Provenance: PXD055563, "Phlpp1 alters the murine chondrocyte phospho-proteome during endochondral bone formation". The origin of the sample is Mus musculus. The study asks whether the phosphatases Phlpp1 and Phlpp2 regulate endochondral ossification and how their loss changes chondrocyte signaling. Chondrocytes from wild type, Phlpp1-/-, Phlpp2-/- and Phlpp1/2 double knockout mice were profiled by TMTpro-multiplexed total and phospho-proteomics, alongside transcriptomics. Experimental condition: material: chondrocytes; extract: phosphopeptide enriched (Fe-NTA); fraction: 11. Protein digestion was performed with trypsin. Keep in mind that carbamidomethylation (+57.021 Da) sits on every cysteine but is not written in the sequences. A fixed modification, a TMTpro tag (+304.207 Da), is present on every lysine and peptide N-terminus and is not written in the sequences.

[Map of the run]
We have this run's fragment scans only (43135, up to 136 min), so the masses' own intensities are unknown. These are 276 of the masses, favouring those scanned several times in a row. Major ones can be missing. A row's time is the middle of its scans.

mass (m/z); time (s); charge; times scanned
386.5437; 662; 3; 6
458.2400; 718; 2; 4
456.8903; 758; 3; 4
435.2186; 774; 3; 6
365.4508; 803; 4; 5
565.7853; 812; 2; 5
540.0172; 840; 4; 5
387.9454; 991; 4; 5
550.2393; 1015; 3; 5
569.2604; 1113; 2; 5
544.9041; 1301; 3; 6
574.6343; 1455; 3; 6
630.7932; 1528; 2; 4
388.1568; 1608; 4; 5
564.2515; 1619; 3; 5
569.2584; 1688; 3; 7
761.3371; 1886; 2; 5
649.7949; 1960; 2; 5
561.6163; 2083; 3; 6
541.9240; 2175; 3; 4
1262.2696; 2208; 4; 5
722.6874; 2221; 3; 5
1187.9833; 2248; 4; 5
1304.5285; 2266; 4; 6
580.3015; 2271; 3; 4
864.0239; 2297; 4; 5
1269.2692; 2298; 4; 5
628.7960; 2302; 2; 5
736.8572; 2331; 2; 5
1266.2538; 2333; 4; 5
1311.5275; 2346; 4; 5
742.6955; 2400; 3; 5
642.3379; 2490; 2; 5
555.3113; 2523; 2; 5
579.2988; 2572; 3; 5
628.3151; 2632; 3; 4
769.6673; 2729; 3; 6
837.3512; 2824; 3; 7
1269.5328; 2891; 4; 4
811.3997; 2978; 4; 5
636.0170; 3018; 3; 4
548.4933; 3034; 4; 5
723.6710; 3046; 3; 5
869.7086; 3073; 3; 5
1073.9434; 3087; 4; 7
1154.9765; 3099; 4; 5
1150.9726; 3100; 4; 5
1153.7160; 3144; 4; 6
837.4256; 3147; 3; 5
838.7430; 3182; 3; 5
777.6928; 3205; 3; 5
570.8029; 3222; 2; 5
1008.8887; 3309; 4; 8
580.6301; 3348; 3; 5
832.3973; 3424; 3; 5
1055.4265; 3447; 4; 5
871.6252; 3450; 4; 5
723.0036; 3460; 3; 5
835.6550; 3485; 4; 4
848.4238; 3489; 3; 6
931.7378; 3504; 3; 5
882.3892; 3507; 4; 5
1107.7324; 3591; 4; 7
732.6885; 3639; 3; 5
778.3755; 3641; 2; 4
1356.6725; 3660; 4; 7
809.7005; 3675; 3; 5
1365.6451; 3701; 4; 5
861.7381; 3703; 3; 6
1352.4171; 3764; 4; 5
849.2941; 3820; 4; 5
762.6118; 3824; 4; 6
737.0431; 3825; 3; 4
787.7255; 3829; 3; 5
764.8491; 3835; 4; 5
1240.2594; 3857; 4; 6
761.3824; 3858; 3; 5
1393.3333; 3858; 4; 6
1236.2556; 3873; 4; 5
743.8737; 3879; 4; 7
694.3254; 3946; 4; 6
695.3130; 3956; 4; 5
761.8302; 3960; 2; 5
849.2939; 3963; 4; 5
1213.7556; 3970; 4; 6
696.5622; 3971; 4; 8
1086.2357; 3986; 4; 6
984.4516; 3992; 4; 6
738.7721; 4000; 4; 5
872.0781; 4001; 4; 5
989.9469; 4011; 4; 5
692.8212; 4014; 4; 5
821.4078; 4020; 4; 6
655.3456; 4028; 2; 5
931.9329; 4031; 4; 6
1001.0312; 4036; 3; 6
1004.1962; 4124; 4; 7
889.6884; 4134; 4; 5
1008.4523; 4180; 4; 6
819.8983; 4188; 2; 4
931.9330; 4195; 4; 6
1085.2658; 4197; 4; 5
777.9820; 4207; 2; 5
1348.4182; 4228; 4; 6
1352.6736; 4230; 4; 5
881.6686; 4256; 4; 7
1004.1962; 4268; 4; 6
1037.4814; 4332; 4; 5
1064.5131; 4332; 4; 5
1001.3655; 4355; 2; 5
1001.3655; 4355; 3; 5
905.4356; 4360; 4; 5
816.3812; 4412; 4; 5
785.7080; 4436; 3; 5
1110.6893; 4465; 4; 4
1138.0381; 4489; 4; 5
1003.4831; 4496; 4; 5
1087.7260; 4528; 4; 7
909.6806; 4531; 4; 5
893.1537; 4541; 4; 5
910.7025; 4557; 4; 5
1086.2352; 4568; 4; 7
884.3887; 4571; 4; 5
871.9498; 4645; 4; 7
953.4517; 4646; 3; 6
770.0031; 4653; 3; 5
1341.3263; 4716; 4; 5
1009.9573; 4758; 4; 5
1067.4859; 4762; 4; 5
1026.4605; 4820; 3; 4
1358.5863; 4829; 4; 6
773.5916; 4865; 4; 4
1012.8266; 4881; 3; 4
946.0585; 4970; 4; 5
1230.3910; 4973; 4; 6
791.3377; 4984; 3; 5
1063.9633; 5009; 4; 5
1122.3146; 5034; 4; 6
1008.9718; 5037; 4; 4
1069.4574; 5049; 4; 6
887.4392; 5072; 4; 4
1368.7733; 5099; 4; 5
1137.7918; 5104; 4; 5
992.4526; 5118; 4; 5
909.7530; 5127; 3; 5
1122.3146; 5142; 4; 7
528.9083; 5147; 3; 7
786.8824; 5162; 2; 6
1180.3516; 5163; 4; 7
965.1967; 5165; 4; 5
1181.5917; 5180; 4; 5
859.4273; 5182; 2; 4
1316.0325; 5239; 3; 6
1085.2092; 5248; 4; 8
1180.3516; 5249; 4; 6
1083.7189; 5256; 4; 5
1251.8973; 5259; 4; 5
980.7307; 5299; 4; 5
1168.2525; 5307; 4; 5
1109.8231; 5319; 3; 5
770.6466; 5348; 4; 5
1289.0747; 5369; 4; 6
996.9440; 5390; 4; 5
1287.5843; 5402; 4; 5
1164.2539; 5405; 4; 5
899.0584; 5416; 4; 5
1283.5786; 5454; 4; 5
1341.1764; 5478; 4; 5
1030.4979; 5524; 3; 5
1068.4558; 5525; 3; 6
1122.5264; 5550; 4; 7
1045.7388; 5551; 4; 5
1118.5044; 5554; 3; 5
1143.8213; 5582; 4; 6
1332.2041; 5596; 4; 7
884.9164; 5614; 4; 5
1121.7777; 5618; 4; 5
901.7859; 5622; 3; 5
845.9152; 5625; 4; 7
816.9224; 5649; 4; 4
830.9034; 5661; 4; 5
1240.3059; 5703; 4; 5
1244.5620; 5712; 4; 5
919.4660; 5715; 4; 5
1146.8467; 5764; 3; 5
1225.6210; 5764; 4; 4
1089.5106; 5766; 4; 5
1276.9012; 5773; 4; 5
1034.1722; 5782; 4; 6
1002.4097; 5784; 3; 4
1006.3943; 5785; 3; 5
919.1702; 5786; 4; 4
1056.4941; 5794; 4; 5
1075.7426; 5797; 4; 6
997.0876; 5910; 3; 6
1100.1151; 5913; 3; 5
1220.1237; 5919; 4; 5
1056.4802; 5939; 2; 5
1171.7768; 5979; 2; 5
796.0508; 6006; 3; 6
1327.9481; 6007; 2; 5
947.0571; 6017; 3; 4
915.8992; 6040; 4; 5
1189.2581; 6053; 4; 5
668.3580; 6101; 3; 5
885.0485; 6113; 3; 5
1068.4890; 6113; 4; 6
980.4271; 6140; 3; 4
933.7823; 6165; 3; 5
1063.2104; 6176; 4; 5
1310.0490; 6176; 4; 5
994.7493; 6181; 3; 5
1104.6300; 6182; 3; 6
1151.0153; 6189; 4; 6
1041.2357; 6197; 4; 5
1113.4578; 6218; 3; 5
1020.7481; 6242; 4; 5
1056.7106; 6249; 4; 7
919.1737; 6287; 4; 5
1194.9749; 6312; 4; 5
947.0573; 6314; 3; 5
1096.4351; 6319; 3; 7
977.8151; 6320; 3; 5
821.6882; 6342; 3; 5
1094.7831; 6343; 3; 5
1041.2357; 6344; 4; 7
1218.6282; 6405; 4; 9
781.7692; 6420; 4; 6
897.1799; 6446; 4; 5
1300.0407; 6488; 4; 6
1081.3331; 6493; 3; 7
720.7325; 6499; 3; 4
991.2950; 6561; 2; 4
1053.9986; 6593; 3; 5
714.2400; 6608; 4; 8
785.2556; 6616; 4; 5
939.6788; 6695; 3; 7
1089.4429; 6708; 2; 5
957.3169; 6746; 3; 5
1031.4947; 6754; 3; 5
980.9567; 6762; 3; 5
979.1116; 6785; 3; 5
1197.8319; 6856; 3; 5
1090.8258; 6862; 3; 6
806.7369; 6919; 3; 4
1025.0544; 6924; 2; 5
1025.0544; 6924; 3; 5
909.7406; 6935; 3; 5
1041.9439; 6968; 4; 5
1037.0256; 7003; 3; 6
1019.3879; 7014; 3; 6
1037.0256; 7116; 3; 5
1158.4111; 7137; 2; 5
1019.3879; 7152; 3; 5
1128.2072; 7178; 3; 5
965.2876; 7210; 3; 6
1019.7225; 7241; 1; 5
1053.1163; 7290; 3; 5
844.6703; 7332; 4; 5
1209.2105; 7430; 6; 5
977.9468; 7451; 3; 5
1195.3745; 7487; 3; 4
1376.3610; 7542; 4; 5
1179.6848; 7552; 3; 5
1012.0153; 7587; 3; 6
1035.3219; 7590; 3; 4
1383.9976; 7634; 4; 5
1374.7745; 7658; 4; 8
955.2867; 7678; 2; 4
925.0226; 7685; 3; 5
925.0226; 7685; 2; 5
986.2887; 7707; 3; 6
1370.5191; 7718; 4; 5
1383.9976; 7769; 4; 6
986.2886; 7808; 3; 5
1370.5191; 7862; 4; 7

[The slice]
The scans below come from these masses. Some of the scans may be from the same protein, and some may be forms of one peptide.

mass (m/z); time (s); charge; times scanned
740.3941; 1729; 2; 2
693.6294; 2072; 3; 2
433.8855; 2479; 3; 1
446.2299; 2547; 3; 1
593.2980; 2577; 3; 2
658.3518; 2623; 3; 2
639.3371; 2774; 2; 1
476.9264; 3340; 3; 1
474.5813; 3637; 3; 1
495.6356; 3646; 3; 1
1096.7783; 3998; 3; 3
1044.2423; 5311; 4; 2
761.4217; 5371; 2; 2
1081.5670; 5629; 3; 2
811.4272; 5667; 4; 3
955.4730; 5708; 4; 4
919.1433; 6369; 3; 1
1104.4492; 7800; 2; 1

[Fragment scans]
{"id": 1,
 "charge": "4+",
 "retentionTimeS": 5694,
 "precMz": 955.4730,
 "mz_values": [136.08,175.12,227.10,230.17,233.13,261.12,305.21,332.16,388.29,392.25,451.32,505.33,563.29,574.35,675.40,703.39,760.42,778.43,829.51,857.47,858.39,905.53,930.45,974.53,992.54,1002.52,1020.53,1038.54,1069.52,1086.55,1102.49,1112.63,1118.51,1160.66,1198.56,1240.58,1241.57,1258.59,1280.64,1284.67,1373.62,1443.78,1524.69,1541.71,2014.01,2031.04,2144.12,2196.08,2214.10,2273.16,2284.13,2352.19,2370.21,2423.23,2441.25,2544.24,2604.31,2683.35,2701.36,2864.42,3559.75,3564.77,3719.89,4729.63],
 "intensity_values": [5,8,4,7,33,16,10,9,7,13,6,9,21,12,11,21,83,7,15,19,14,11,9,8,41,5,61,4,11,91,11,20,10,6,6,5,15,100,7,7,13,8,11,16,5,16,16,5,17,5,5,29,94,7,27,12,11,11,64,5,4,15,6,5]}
Call: SLSEGPYPY(ph)APELGKPAN(deam)GDFGYRPAGYR
Confidence in the match: 90%
From: Tensin-2 (Tns2, Q8CGB6)
Fragment annotation: 175.12 y1; 563.29 y5; 1086.55 y9; 1258.59 y11; 1373.62 y12; 1541.71 y14; 2031.04 y16; 2144.12 y17; 2273.16 y18; 2370.21 y19; 2441.25 y20; 392.25 b1; 505.33 b2; 778.43 b5; 1038.54 b7; 1069.52 y9-NH3; 1240.58 y11-H2O; 1241.57 y11-NH3; 1524.69 y14-NH3; 2014.01 y16-NH3; 2352.19 y19-H2O; 2423.23 y20-H2O; 574.35 b3-H2O; 703.39 b4-H2O; 760.42 b5-H2O; 857.47 b6-H2O; 1020.53 b7-H2O; 2544.24 b18-NH3; 227.10 int. PE; 233.13 int. PY-CO; 261.12 int. PY; 829.51 int. PELGK; 136.08 imm(Y); 305.21 whole tag

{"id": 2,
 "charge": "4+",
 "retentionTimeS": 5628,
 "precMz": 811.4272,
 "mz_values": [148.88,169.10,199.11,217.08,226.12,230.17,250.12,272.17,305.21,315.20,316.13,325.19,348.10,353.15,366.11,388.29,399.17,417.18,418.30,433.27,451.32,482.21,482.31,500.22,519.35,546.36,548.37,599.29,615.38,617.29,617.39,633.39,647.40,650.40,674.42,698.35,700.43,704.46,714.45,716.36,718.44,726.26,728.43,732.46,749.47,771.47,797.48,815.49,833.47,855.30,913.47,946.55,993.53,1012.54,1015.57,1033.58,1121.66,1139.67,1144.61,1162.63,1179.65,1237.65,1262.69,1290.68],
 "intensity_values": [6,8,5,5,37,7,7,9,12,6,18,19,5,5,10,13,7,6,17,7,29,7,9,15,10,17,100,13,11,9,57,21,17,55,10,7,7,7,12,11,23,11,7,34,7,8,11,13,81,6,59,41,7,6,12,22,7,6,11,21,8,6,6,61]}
Call: LTQADISEQPAM(ox)TTVVPQVPTS(ph)PK
Confidence in the match: 99%
From: Ras association (RalGDS/AF-6) and pleckstrin homology domains 1 (Raph1, F2Z3U3)
Fragment annotation: 451.32 y1; 548.37 y2; 913.47 y5; 1012.54 y6; 1237.65 y8; 418.30 b1; 519.35 b2; 647.40 b3; 718.44 b4; 833.47 b5; 946.55 b6; 1033.58 b7; 1162.63 b8; 1290.68 b9; 617.39 y3-H3PO4; 815.49 y5-H3PO4; 1139.67 y8-H3PO4; 700.43 b4-H2O; 1015.57 b7-H2O; 1144.61 b8-H2O; 1262.69 a9; 169.10 int. PA; 199.11 int. PT; 217.08 int. SE; 226.12 int. QP; 316.13 int. PAM(ox); 325.19 int. VPQ; 348.10 int. PTS(ph)-H2O; 366.11 int. PTS(ph); 417.18 int. PAM(ox)T; 617.29 int. PAM(ox)TTV; 305.21 whole tag

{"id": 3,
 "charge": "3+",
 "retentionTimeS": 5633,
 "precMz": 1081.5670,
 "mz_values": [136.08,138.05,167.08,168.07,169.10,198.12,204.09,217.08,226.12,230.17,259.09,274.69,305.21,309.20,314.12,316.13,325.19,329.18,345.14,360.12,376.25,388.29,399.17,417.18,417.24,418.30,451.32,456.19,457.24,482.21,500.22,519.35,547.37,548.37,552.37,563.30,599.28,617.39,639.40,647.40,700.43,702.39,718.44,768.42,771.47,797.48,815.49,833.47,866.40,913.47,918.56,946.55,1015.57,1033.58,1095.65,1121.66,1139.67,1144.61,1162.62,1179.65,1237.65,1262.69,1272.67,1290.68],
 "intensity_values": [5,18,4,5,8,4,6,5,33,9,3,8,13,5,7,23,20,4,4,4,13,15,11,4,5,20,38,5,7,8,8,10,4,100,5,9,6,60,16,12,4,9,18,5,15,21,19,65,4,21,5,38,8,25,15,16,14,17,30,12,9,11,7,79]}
Same neutral mass as scan 2, in a different charge state and at about the same time. The peaks in common include scan 2's b6, b7, b8, b9, y1, y2, y5 and y8.
Call: LTQADISEQPAM(ox)TTVVPQVPTS(ph)PK
Confidence in the match: 99%
From: Ras association (RalGDS/AF-6) and pleckstrin homology domains 1 (Raph1, F2Z3U3)
Fragment annotation: 451.32 y1; 548.37 y2; 274.69 y2++; 913.47 y5; 457.24 y5++; 1237.65 y8; 418.30 b1; 519.35 b2; 647.40 b3; 718.44 b4; 833.47 b5; 946.55 b6; 1033.58 b7; 1162.62 b8; 1290.68 b9; 617.39 y3-H3PO4; 309.20 y3-H3PO4++; 815.49 y5-H3PO4; 1139.67 y8-H3PO4; 700.43 b4-H2O; 1015.57 b7-H2O; 1144.61 b8-H2O; 1272.67 b9-H2O; 918.56 a6; 1262.69 a9; 169.10 int. PA; 198.12 int. QP-CO; 217.08 int. SE; 226.12 int. QP; 316.13 int. PAM(ox); 325.19 int. VPQ; 345.14 int. SEQ; 417.18 int. PAM(ox)T; 305.21 whole tag

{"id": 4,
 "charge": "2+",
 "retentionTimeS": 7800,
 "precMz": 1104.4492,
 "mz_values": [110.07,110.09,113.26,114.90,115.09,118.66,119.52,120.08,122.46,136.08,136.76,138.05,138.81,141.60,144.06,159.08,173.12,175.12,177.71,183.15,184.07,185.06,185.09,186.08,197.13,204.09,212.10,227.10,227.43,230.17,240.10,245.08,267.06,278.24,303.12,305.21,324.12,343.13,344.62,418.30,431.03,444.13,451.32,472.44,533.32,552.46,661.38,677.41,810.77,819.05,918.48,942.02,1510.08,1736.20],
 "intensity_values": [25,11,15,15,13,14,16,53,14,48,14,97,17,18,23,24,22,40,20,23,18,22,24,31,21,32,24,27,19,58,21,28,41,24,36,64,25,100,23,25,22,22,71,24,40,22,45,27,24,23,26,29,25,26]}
Call: no peptide assigned

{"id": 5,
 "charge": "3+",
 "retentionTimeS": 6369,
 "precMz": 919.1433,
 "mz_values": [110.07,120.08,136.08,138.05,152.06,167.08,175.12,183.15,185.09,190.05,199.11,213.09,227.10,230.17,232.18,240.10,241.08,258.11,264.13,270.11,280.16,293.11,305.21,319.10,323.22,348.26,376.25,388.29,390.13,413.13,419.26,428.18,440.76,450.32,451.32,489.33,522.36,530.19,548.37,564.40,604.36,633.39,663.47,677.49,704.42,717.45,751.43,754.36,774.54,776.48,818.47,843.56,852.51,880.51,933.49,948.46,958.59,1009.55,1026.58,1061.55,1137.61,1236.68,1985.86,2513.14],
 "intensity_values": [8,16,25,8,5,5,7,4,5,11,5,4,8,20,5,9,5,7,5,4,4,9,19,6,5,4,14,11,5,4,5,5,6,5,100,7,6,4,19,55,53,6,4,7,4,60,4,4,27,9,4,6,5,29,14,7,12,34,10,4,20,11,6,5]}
Call: AIDIYEQVGTSAM(ox)DS(ph)PLLK
Confidence in the match: 99%
From: Alpha-soluble NSF attachment protein (Napa, Q9DB05)
Fragment annotation: 451.32 y1; 564.40 y2; 677.49 y3; 774.54 y4; 376.25 b1; 489.33 b2; 604.36 b3; 717.45 b4; 880.51 b5; 1009.55 b6; 1137.61 b7; 1236.68 b8; 843.56 y5-H3PO4; 958.59 y6-H3PO4; 348.26 a1; 852.51 a5; 240.10 int. EQ-H2O; 258.11 int. EQ; 293.11 int. YE; 136.08 imm(Y); 305.21 whole tag

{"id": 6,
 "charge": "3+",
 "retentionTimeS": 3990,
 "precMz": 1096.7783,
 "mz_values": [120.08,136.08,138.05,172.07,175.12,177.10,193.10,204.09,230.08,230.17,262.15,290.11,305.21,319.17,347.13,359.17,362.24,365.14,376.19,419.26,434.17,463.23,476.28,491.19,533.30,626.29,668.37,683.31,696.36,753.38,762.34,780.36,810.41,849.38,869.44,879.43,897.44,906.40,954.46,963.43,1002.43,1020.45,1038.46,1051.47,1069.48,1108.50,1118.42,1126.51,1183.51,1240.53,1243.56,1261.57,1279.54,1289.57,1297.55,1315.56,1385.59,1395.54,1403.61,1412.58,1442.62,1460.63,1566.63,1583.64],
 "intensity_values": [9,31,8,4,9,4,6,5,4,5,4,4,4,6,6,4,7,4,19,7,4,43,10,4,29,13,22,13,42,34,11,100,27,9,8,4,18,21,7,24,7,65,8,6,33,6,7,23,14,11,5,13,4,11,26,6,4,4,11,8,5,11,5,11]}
Call: GGGGYGGSGDGYNGFGNDGGYGGGS(ph)PGYSGGSR
Confidence in the match: 99%
From: Heterogeneous nuclear ribonucleoprotein A1 (Hnrnpa1, Q5EBP8)
Fragment annotation: 175.12 y1; 262.15 y2; 319.17 y3; 376.19 y4; 463.23 y5; 626.29 y6; 683.31 y7; 780.36 y8; 1118.42 y12; 362.24 b1; 419.26 b2; 476.28 b3; 533.30 b4; 696.36 b5; 753.38 b6; 810.41 b7; 897.44 b8; 954.46 b9; 1069.48 b10; 1126.51 b11; 1289.57 b12; 1403.61 b13; 1460.63 b14; 359.17 y4-NH3; 762.34 y8-H2O; 849.38 y9-H3PO4; 906.40 y10-H3PO4; 963.43 y11-H3PO4; 1020.45 y12-H3PO4; 1183.51 y13-H3PO4; 1240.53 y14-H3PO4; 1297.55 y15-H3PO4; 1412.58 y16-H3PO4; 1583.64 y18-H3PO4; 879.43 b8-H2O; 1051.47 b10-H2O; 1108.50 b11-H2O; 1385.59 b13-H2O; 1442.62 b14-H2O; 668.37 a5; 869.44 a8; 1261.57 a12; 172.07 int. NG; 230.08 int. ND; 434.17 int. FGND; 120.08 imm(F); 136.08 imm(Y); 305.21 whole tag

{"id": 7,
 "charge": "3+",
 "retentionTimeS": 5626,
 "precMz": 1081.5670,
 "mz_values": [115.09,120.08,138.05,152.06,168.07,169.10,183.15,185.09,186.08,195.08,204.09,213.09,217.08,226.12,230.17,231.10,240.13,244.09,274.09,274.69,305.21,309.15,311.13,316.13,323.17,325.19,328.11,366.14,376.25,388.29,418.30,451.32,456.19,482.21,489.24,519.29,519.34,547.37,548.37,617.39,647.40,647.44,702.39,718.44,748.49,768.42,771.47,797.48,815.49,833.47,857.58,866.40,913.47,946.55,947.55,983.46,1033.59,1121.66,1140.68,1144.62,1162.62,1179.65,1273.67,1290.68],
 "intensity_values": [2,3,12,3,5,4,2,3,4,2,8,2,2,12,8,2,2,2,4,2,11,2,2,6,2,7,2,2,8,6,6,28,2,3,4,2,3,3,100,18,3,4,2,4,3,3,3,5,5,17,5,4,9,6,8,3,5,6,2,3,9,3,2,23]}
Same precursor as scan 3 and at about the same time. The peaks in common include that scan's b6, b7, b8, b9, y1, y2, y2++ and y5.
Call: LTQADISEQPAM(ox)TTVVPQVPTS(ph)PK
Confidence in the match: 98%
From: Ras association (RalGDS/AF-6) and pleckstrin homology domains 1 (Raph1, F2Z3U3)
Fragment annotation: 451.32 y1; 548.37 y2; 274.69 y2++; 913.47 y5; 418.30 b1; 519.34 b2; 647.40 b3; 718.44 b4; 833.47 b5; 946.55 b6; 1033.59 b7; 1162.62 b8; 1290.68 b9; 617.39 y3-H3PO4; 815.49 y5-H3PO4; 1144.62 b8-H2O; 169.10 int. PA; 217.08 int. SE; 226.12 int. QP; 316.13 int. PAM(ox); 325.19 int. VPQ; 305.21 whole tag

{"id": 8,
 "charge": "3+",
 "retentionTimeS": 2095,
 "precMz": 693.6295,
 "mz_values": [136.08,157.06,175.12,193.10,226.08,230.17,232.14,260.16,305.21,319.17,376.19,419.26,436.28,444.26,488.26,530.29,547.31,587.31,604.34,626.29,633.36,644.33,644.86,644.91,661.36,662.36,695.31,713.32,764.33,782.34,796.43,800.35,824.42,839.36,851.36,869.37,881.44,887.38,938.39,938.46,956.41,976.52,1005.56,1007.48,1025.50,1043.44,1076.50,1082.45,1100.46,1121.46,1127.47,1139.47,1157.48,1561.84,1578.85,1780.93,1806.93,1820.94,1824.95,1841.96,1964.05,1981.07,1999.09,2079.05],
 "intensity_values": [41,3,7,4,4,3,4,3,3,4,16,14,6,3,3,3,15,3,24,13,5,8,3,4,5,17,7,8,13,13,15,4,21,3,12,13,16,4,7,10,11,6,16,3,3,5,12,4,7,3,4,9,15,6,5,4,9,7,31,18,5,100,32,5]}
Call: NQGGYGGSS(ph)SSSSYGSGR
Confidence in the match: 70%
Next best: NQGGYGGSSS(ph)SSSYGSGR (confidence 25%)
From: Heterogeneous nuclear ribonucleoprotein A1 (Hnrnpa1, Q5EBP8)
Fragment annotation for the leading candidate: 175.12 y1; 232.14 y2; 319.17 y3; 376.19 y4; 626.29 y6; 713.32 y7; 800.35 y8; 887.38 y9; 419.26 b1; 547.31 b2; 604.34 b3; 661.36 b4; 824.42 b5; 881.44 b6; 938.46 b7; 1025.50 b8; 695.31 y7-H2O; 782.34 y8-H2O; 869.37 y9-H2O; 956.41 y10-H3PO4; 1043.44 y11-H3PO4; 1100.46 y12-H3PO4; 1157.48 y13-H3PO4; 530.29 b2-NH3; 587.31 b3-NH3; 644.33 b4-NH3; 1007.48 b8-H2O; 633.36 a4; 796.43 a5; 136.08 imm(Y); 305.21 whole tag

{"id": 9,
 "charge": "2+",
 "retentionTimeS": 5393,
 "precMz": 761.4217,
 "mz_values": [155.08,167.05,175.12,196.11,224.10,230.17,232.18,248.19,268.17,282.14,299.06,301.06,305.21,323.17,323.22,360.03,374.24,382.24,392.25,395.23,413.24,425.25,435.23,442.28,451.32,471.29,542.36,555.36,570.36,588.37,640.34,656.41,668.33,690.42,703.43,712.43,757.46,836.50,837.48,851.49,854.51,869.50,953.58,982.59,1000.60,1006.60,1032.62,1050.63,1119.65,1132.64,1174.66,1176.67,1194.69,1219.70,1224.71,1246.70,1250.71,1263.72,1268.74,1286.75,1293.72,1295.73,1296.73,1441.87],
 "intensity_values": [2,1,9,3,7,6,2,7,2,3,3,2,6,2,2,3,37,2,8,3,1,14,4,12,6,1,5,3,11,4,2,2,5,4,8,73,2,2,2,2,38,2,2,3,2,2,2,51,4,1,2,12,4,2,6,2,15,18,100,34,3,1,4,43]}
Call: S(ph)PVPTTLPGLR
Confidence in the match: 99%
From: Tensin-2 (Tns2, Q8CGB6)
Fragment annotation: 175.12 y1; 442.28 y4; 555.36 y5; 656.41 y6; 757.46 y7; 854.51 y8; 953.58 y9; 1050.63 y10; 668.33 b3; 425.25 y4-NH3; 836.50 y8-H2O; 837.48 y8-NH3; 1032.62 y10-H2O; 471.29 b2-H3PO4; 570.36 b3-H3PO4; 869.50 b6-H3PO4; 982.59 b7-H3PO4; 640.34 a3; 712.43 parent-H3PO4++; 268.17 int. LPG; 395.23 int. PVPT; 413.24 int. PTTL; 305.21 whole tag

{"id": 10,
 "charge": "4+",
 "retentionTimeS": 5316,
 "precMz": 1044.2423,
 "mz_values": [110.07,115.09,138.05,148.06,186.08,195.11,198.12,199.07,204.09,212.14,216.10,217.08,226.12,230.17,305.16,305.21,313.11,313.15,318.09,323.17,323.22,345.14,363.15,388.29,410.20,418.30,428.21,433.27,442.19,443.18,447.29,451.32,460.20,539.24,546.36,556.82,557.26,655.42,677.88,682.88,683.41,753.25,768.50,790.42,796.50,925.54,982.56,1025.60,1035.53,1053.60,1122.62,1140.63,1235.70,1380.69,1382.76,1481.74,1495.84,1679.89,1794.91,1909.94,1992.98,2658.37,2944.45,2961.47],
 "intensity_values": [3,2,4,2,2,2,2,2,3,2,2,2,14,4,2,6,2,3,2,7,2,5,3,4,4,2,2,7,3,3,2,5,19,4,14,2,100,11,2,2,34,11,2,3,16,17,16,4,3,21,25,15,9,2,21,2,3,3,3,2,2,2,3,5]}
Call: QLHIEGASLELS(ph)DDDTESKTSDVNDTQPPQSE
Confidence in the match: 85%
From: Myosin-10 (Myh10, Q61879)
Fragment annotation: 148.06 y1; 363.15 y3; 460.20 y4; 557.26 y5; 433.27 b1; 546.36 b2; 683.41 b3; 796.50 b4; 925.54 b5; 982.56 b6; 1053.60 b7; 1140.63 b8; 1382.76 b10; 1495.84 b11; 217.08 y2-H2O; 345.14 y3-H2O; 442.19 y4-H2O; 443.18 y4-NH3; 539.24 y5-H2O; 1122.62 b8-H2O; 1235.70 b9-H2O; 682.88 b10-H2O++; 1679.89 b13-H3PO4; 1794.91 b14-H3PO4; 1909.94 b15-H3PO4; 1481.74 b22-H3PO4++; 655.42 a3; 768.50 a4; 1025.60 a7; 195.11 int. PP; 198.12 int. QP-CO; 216.10 int. QS; 226.12 int. QP; 313.15 int. PQS; 323.17 int. QPP; 410.20 int. PPQS; 110.07 imm(H); 305.21 whole tag

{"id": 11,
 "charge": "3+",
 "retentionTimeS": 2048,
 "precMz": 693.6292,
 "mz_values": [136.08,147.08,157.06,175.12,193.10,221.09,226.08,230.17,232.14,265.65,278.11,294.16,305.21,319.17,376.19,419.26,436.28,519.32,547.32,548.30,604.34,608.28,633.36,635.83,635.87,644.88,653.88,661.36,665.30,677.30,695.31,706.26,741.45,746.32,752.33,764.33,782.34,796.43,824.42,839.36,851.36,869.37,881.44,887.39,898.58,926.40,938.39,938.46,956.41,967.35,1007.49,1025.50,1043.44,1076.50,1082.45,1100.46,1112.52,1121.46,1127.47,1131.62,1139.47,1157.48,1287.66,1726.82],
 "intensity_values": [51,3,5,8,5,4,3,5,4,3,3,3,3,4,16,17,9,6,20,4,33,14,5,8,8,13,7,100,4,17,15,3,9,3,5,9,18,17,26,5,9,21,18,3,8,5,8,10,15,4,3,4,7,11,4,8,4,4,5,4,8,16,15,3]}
Call: NQGGYGGSSSSSS(ph)YGSGR
Confidence in the match: 98%
From: Heterogeneous nuclear ribonucleoprotein A1 (Hnrnpa1, Q5EBP8)
Fragment annotation: 175.12 y1; 232.14 y2; 319.17 y3; 376.19 y4; 706.26 y6; 967.35 y9; 419.26 b1; 547.32 b2; 604.34 b3; 661.36 b4; 824.42 b5; 881.44 b6; 938.46 b7; 1025.50 b8; 1112.52 b9; 608.28 y6-H3PO4; 695.31 y7-H3PO4; 782.34 y8-H3PO4; 869.37 y9-H3PO4; 956.41 y10-H3PO4; 1043.44 y11-H3PO4; 1100.46 y12-H3PO4; 1157.48 y13-H3PO4; 1007.49 b8-H2O; 519.32 a2; 633.36 a4; 796.43 a5; 193.10 int. GY-CO; 221.09 int. GY; 278.11 int. GGY; 136.08 imm(Y); 305.21 whole tag

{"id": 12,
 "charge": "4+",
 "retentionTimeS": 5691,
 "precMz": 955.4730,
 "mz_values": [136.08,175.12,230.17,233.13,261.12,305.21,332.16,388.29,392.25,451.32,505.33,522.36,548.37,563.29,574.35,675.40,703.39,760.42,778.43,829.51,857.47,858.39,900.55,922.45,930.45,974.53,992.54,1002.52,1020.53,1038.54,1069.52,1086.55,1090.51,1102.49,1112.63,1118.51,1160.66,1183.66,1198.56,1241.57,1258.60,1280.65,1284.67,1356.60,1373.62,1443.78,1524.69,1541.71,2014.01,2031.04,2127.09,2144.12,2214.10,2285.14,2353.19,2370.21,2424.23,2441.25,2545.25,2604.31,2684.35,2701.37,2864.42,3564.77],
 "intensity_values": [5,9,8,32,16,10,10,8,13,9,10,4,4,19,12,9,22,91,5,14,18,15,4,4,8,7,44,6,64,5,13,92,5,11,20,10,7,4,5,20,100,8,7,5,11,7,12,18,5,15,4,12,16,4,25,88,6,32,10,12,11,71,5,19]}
Same precursor as scan 1 and at about the same time. A modification may sit on another residue here, which would move the fragments between the two sites. Shared peaks include scan 1's y9, y11, y12, y14, y16, y17, y19 and y20.
Call: SLSEGPY(ph)PYAPELGKPAN(deam)GDFGYRPAGYR
Confidence in the match: 90%
From: Tensin-2 (Tns2, Q8CGB6)
Fragment annotation: 175.12 y1; 563.29 y5; 1086.55 y9; 1258.60 y11; 1373.62 y12; 1541.71 y14; 2031.04 y16; 2144.12 y17; 2370.21 y19; 2441.25 y20; 2604.31 y21; 2701.37 y22; 392.25 b1; 505.33 b2; 778.43 b5; 1118.51 b7; 922.45 y8-NH3; 1069.52 y9-NH3; 1241.57 y11-NH3; 1356.60 y12-NH3; 1524.69 y14-NH3; 2014.01 y16-NH3; 2127.09 y17-NH3; 2353.19 y19-NH3; 2424.23 y20-NH3; 2684.35 y22-NH3; 574.35 b3-H2O; 703.39 b4-H2O; 760.42 b5-H2O; 857.47 b6-H2O; 1090.51 a7; 233.13 int. PY-CO; 261.12 int. PY; 332.16 int. PYA; 829.51 int. PELGK; 136.08 imm(Y); 305.21 whole tag

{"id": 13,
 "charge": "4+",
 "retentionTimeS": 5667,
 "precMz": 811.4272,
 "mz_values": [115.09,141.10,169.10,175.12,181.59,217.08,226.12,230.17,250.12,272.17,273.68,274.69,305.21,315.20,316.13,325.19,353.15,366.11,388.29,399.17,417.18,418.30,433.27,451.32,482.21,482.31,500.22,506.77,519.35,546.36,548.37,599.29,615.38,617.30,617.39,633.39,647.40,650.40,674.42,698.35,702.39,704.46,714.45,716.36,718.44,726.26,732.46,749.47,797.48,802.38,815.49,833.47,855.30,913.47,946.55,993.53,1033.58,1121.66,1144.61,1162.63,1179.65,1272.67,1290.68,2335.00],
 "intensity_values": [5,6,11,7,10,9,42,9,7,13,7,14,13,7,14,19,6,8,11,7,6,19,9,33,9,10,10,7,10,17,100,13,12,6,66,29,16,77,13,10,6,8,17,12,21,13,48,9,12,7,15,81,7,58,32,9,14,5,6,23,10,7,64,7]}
Same precursor as scan 2. Shared peaks include that scan's b5, b6, b7, b8, b9, y1, y2 and y5.
Call: LTQADISEQPAM(ox)TTVVPQVPTS(ph)PK
Confidence in the match: 99%
From: Ras association (RalGDS/AF-6) and pleckstrin homology domains 1 (Raph1, F2Z3U3)
Fragment annotation: 451.32 y1; 548.37 y2; 274.69 y2++; 913.47 y5; 506.77 y6++; 418.30 b1; 519.35 b2; 647.40 b3; 718.44 b4; 833.47 b5; 946.55 b6; 1033.58 b7; 1162.63 b8; 1290.68 b9; 617.39 y3-H3PO4; 815.49 y5-H3PO4; 1144.61 b8-H2O; 1272.67 b9-H2O; 141.10 int. PA-CO; 169.10 int. PA; 217.08 int. SE; 226.12 int. QP; 316.13 int. PAM(ox); 325.19 int. VPQ; 366.11 int. PTS(ph); 417.18 int. PAM(ox)T; 617.30 int. PAM(ox)TTV; 305.21 whole tag

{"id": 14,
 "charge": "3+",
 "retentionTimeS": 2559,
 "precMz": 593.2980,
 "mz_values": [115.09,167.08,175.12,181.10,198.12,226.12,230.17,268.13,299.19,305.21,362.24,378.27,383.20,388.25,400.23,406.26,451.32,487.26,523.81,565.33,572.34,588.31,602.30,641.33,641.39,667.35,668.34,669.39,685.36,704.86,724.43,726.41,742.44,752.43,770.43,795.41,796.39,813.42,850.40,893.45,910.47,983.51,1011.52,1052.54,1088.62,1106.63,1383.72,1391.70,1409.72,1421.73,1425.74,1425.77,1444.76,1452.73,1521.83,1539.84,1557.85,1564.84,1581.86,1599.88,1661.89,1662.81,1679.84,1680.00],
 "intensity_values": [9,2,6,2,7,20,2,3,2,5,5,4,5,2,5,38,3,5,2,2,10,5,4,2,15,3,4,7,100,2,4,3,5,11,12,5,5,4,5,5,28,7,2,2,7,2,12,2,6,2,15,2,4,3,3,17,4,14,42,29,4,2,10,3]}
Call: TPS(ph)PTPQPTSPQR
Confidence in the match: 99%
From: Microtubule-associated serine/threonine-protein kinase 4 (Mast4, Q811L6)
Fragment annotation: 175.12 y1; 400.23 y3; 487.26 y4; 588.31 y5; 685.36 y6; 813.42 y7; 910.47 y8; 1011.52 y9; 406.26 b1; 383.20 y3-NH3; 667.35 y6-H2O; 668.34 y6-NH3; 795.41 y7-H2O; 796.39 y7-NH3; 893.45 y8-NH3; 572.34 b3-H3PO4; 669.39 b4-H3PO4; 770.43 b5-H3PO4; 850.40 b5-H2O; 378.27 a1; 198.12 int. PQ-CO; 226.12 int. PQ; 305.21 whole tag

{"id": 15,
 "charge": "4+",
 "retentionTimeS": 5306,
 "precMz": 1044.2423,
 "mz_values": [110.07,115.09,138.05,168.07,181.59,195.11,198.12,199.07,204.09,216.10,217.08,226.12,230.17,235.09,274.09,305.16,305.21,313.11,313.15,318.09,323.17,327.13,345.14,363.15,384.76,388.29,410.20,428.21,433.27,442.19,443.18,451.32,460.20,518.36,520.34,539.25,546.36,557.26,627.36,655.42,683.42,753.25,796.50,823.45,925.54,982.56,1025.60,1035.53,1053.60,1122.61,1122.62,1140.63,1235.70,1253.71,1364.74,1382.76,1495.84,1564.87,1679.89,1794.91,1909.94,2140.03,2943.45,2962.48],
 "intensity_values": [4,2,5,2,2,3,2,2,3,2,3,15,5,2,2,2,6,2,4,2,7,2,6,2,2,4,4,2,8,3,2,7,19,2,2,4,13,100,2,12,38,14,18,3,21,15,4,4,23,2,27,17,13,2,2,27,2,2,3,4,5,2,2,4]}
The same precursor as scan 10 and at about the same time. Shared peaks include scan 10's b6, b7, b8, b10, b11, y3, y4 and y5.
Call: QLHIEGASLELS(ph)DDDTESKTSDVNDTQPPQSE
Confidence in the match: 95%
From: Myosin-10 (Myh10, Q61879)
Fragment annotation: 235.09 y2; 363.15 y3; 460.20 y4; 557.26 y5; 433.27 b1; 546.36 b2; 683.42 b3; 796.50 b4; 925.54 b5; 982.56 b6; 1053.60 b7; 1140.63 b8; 1253.71 b9; 627.36 b9++; 1382.76 b10; 1495.84 b11; 217.08 y2-H2O; 345.14 y3-H2O; 442.19 y4-H2O; 443.18 y4-NH3; 539.25 y5-H2O; 1122.62 b8-H2O; 1235.70 b9-H2O; 1364.74 b10-H2O; 1564.87 b12-H3PO4; 1679.89 b13-H3PO4; 1794.91 b14-H3PO4; 1909.94 b15-H3PO4; 2140.03 b17-H3PO4; 2962.48 b22-H3PO4; 518.36 a2; 655.42 a3; 1025.60 a7; 195.11 int. PP; 198.12 int. QP-CO; 216.10 int. QS; 226.12 int. QP; 313.15 int. PQS; 323.17 int. QPP; 410.20 int. PPQS; 520.34 int. SK; 110.07 imm(H); 305.21 whole tag

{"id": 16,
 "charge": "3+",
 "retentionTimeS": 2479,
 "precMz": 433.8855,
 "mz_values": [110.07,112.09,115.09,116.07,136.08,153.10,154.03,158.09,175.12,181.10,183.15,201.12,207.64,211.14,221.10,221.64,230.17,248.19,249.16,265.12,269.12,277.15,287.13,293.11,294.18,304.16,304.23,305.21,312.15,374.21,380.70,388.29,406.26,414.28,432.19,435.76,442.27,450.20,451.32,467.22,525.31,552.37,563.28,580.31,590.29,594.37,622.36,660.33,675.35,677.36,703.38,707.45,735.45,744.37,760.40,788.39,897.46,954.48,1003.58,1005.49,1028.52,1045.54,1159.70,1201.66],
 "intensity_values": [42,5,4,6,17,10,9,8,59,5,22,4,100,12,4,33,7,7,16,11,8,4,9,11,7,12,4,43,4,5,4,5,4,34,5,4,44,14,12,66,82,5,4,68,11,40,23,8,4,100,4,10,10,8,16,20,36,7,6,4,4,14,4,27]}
Call: HT(ph)PLYER
Confidence in the match: 99%
From: Constitutive coactivator of PPAR-gamma-like protein 1 (FAM120A, Q6A0A9)
Fragment annotation: 175.12 y1; 304.16 y2; 467.22 y3; 580.31 y4; 677.36 y5; 442.27 b1; 221.64 b1++; 312.15 b2++; 158.09 y1-NH3; 287.13 y2-NH3; 450.20 y3-NH3; 563.28 y4-NH3; 660.33 y5-NH3; 760.40 y6-H3PO4; 380.70 y6-H3PO4++; 525.31 b2-H3PO4; 622.36 b3-H3PO4; 735.45 b4-H3PO4; 414.28 a1; 183.15 int. PL-CO; 211.14 int. PL; 249.16 int. LY-CO; 265.12 int. YE-CO; 277.15 int. LY; 293.11 int. YE; 374.21 int. PLY; 110.07 imm(H); 112.09 imm(R-NH3); 136.08 imm(Y); 305.21 whole tag

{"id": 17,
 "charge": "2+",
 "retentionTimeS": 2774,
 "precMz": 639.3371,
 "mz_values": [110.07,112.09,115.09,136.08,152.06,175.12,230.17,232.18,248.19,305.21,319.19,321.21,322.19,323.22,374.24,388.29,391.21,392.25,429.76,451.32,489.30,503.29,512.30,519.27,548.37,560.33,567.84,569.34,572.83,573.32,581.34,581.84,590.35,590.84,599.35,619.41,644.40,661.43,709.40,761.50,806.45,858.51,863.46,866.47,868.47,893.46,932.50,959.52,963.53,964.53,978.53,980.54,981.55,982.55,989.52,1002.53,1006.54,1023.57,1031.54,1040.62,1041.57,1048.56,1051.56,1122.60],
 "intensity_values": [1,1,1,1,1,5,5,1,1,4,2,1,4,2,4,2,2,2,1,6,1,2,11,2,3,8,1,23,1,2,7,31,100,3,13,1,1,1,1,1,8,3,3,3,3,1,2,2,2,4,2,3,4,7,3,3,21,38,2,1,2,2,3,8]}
Call: SLRQS(ph)FR
Confidence in the match: 99%
From: Lethal(2) giant larvae protein homolog 1 (Llgl1, Q80Y17) (or a close relative)
Fragment annotation: 175.12 y1; 322.19 y2; 392.25 b1; 661.43 b3; 391.21 y3-H3PO4; 519.27 y4-H3PO4; 644.40 b3-NH3; 858.51 b5-H3PO4; 429.76 b5-H3PO4++; 503.29 b6-H3PO4++; 590.35 parent-H3PO4++; 112.09 imm(R-NH3); 305.21 whole tag

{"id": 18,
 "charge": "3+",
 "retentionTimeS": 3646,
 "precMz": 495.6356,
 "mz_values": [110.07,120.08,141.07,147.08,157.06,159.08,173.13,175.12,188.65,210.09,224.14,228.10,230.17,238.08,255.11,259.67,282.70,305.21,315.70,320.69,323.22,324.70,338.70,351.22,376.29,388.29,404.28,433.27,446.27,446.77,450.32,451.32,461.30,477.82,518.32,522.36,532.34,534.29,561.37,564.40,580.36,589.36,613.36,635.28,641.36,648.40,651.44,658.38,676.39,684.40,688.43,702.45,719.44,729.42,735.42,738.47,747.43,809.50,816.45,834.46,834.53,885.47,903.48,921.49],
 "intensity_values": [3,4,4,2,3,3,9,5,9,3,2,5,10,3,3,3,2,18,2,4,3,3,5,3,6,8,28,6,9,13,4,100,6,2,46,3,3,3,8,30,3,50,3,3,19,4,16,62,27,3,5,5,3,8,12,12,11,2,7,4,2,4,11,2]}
Call: VNASASSLK
Confidence in the match: 99%
From: Fascin (Fscn1, Q61553)
Fragment annotation: 451.32 y1; 564.40 y2; 282.70 y2++; 651.44 y3; 738.47 y4; 809.50 y5; 404.28 b1; 518.32 b2; 589.36 b3; 676.39 b4; 747.43 b5; 834.46 b6; 921.49 b7; 658.38 b4-H2O; 729.42 b5-H2O; 816.45 b6-H2O; 903.48 b7-H2O; 376.29 a1; 561.37 a3; 648.40 a4; 719.44 a5; 141.07 int. AS-H2O; 159.08 int. AS; 305.21 whole tag

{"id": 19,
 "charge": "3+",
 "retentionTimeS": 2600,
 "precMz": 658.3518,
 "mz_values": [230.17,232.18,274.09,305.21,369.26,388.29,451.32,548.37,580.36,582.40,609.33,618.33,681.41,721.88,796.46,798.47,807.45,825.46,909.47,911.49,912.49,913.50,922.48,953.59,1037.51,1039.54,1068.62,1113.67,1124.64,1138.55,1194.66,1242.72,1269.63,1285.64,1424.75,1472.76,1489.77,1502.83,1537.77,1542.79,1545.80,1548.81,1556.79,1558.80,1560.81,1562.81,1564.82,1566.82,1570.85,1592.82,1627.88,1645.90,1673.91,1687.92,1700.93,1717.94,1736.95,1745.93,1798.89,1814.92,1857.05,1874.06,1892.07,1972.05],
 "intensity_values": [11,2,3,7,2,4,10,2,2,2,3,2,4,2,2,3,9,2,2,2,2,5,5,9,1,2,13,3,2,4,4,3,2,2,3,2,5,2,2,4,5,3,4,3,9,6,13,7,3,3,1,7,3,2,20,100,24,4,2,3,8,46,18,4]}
Call: KTDDGS(ph)TEK
Confidence in the match: 90%
From: Scaffold attachment factor B1 (Safb, D3YXK2)
Fragment annotation: 451.32 y1; 580.36 y2; 681.41 y3; 369.26 b1++; 953.59 b3; 1068.62 b4; 807.45 y5-H3PO4; 922.48 y6-H3PO4; 1037.51 y7-H3PO4; 1138.55 y8-H3PO4; 1194.66 b6-H3PO4; 1424.75 b8-H3PO4; 305.21 whole tag

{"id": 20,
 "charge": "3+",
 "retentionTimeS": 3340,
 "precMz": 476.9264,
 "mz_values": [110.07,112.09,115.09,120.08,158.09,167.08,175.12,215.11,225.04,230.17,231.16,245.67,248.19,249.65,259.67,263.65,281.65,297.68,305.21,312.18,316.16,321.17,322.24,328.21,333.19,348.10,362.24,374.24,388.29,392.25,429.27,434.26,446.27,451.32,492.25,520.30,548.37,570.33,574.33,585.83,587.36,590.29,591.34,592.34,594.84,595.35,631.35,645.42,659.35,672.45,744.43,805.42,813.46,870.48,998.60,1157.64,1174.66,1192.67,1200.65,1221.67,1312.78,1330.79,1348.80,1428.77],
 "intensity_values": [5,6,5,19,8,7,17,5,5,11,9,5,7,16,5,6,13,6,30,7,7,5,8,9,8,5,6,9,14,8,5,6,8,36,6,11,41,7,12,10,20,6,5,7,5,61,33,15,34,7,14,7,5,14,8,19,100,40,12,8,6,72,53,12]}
Call: RGS(ph)LGGALTGR
Confidence in the match: 99%
From: Microtubule-associated serine/threonine-protein kinase 4 (Mast4, Q811L6)
Fragment annotation: 175.12 y1; 333.19 y3; 446.27 y4; 574.33 y6; 631.35 y7; 744.43 y8; 231.16 b1++; 259.67 b2++; 492.25 b7++; 158.09 y1-NH3; 215.11 y2-NH3; 316.16 y3-NH3; 813.46 y9-H3PO4; 870.48 y10-H3PO4; 587.36 b3-H3PO4; 998.60 b8-H3PO4; 1428.77 parent; 112.09 imm(R-NH3); 305.21 whole tag

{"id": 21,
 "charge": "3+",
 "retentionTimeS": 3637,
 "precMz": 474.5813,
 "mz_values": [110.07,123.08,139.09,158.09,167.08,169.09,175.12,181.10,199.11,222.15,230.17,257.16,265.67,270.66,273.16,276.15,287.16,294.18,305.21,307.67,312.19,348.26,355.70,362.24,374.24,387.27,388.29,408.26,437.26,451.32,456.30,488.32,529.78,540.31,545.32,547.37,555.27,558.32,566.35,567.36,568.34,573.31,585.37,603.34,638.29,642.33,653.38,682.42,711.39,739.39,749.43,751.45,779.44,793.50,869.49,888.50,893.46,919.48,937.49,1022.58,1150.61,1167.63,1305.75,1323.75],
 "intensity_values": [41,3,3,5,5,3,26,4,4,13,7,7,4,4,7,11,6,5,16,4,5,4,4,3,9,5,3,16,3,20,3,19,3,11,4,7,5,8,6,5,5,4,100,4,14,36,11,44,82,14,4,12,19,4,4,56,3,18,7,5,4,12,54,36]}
Call: MHS(ph)PPTIVR
Confidence in the match: 99%
From: Microtubule-associated serine/threonine-protein kinase 4 (Mast4, Q811L6)
Fragment annotation: 175.12 y1; 387.27 y3; 488.32 y4; 585.37 y5; 682.42 y6; 573.31 b2; 287.16 b2++; 158.09 y1-NH3; 257.16 y2-NH3; 567.36 y5-H2O; 568.34 y5-NH3; 751.45 y7-H3PO4; 888.50 y8-H3PO4; 642.33 b3-H3PO4; 739.39 b4-H3PO4; 937.49 b6-H3PO4; 408.26 a1; 545.32 a2; 181.10 int. PT-H2O; 199.11 int. PT; 294.18 int. PTI-H2O; 312.19 int. PTI; 110.07 imm(H); 305.21 whole tag

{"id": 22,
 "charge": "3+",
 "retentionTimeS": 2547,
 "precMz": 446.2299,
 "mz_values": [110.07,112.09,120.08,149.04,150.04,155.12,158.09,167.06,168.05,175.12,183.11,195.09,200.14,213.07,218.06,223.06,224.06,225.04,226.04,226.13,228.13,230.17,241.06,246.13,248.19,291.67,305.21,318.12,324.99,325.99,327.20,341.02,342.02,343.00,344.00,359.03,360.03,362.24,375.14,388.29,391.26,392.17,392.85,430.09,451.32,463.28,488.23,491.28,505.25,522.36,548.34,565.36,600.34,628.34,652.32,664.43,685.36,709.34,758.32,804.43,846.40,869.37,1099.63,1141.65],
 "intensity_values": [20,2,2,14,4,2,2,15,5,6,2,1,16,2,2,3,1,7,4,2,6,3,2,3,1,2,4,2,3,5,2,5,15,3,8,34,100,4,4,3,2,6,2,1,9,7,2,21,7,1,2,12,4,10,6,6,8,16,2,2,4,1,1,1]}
Call: GEHGFIGCR
Confidence in the match: 99%
From: Fascin (Fscn1, Q61553)
Fragment annotation: 175.12 y1; 392.17 y3; 505.25 y4; 652.32 y5; 709.34 y6; 846.40 y7; 488.23 y8++; 362.24 b1; 491.28 b2; 628.34 b3; 685.36 b4; 158.09 y1-NH3; 318.12 y2-NH3; 375.14 y3-NH3; 463.28 a2; 600.34 a3; 110.07 imm(H); 112.09 imm(R-NH3); 120.08 imm(F); 305.21 whole tag

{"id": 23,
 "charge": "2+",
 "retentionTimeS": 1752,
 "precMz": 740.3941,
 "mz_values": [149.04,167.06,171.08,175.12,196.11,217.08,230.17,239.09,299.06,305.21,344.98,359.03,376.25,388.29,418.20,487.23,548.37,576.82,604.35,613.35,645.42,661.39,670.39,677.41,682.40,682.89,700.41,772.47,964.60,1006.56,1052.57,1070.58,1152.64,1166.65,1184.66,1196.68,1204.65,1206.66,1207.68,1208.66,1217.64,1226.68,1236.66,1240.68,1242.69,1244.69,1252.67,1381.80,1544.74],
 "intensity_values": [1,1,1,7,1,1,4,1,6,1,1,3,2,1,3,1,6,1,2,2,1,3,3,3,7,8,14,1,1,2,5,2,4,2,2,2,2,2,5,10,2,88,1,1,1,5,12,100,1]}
Call: ASKS(ph)QDR
Confidence in the match: 80%
Next best: AS(ph)KSQDR (confidence 5%)
From: Scaffold attachment factor B1 (Safb, D3YXK2) (or a close relative)
Fragment annotation for the leading candidate: 175.12 y1; 418.20 y3; 376.25 b1; 487.23 y4-H3PO4; 1006.56 y6-H3PO4; 964.60 b4-H3PO4; 1207.68 b6-H3PO4; 604.35 b6-H3PO4++; 305.21 whole tag

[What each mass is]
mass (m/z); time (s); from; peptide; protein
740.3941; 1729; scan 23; ASKS(ph)QDR (site uncertain); Safb (or a close relative)
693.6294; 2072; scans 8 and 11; NQGGYGGSSSSSS(ph)YGSGR; Hnrnpa1
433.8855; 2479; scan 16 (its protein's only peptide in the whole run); HT(ph)PLYER; FAM120A (rests on one peptide)
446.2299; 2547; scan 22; GEHGFIGCR; Fscn1
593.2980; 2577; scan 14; TPS(ph)PTPQPTSPQR; Mast4
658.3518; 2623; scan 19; KTDDGS(ph)TEK; Safb
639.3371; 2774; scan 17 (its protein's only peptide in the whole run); SLRQS(ph)FR; Llgl1 (or a close relative) (rests on one peptide)
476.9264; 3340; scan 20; RGS(ph)LGGALTGR; Mast4
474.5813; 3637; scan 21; MHS(ph)PPTIVR; Mast4
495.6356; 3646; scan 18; VNASASSLK; Fscn1
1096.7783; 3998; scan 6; GGGGYGGSGDGYNGFGNDGGYGGGS(ph)PGYSGGSR; Hnrnpa1
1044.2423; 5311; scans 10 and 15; QLHIEGASLELS(ph)DDDTESKTSDVNDTQPPQSE; Myh10
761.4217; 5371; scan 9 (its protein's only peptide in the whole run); S(ph)PVPTTLPGLR; Tns2 (rests on one peptide)
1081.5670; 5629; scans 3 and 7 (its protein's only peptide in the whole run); LTQADISEQPAM(ox)TTVVPQVPTS(ph)PK; Raph1 (rests on one peptide)
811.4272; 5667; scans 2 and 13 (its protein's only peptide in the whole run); LTQADISEQPAM(ox)TTVVPQVPTS(ph)PK; Raph1 (rests on one peptide)
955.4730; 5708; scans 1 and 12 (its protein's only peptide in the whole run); SLSEGPY(ph)PYAPELGKPAN(deam)GDFGYRPAGYR; Tns2 (rests on one peptide)
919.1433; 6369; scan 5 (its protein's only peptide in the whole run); AIDIYEQVGTSAM(ox)DS(ph)PLLK; Napa (rests on one peptide)
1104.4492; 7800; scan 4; no label; -

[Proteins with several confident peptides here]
- Scans 1, 9 and 12: 2 peptides of Tensin-2 (Tns2, Q8CGB6). These scans cover residues 646-674 and 1003-1013 of its 1400 residues.
- Scans 6, 8 and 11: 2 peptides of Heterogeneous nuclear ribonucleoprotein A1 (Hnrnpa1, Q5EBP8). These scans cover residues 233-265 and 354-371 of its 373 residues.
- Scans 14, 20 and 21: 3 peptides of Microtubule-associated serine/threonine-protein kinase 4 (Mast4, Q811L6). These scans cover residues 162-172, 1380-1392 and 1415-1423 of its 2618 residues.
- Scans 18 and 22: 2 peptides of Fascin (Fscn1, Q61553). These scans cover residues 33-41 and 390-398 of its 493 residues.
- Scans 19 and 23: 2 peptides of Scaffold attachment factor B1 (Safb, D3YXK2). These scans cover residues 549-557 and 608-614 of its 937 residues. 1 of the peptides could also come from a close relative.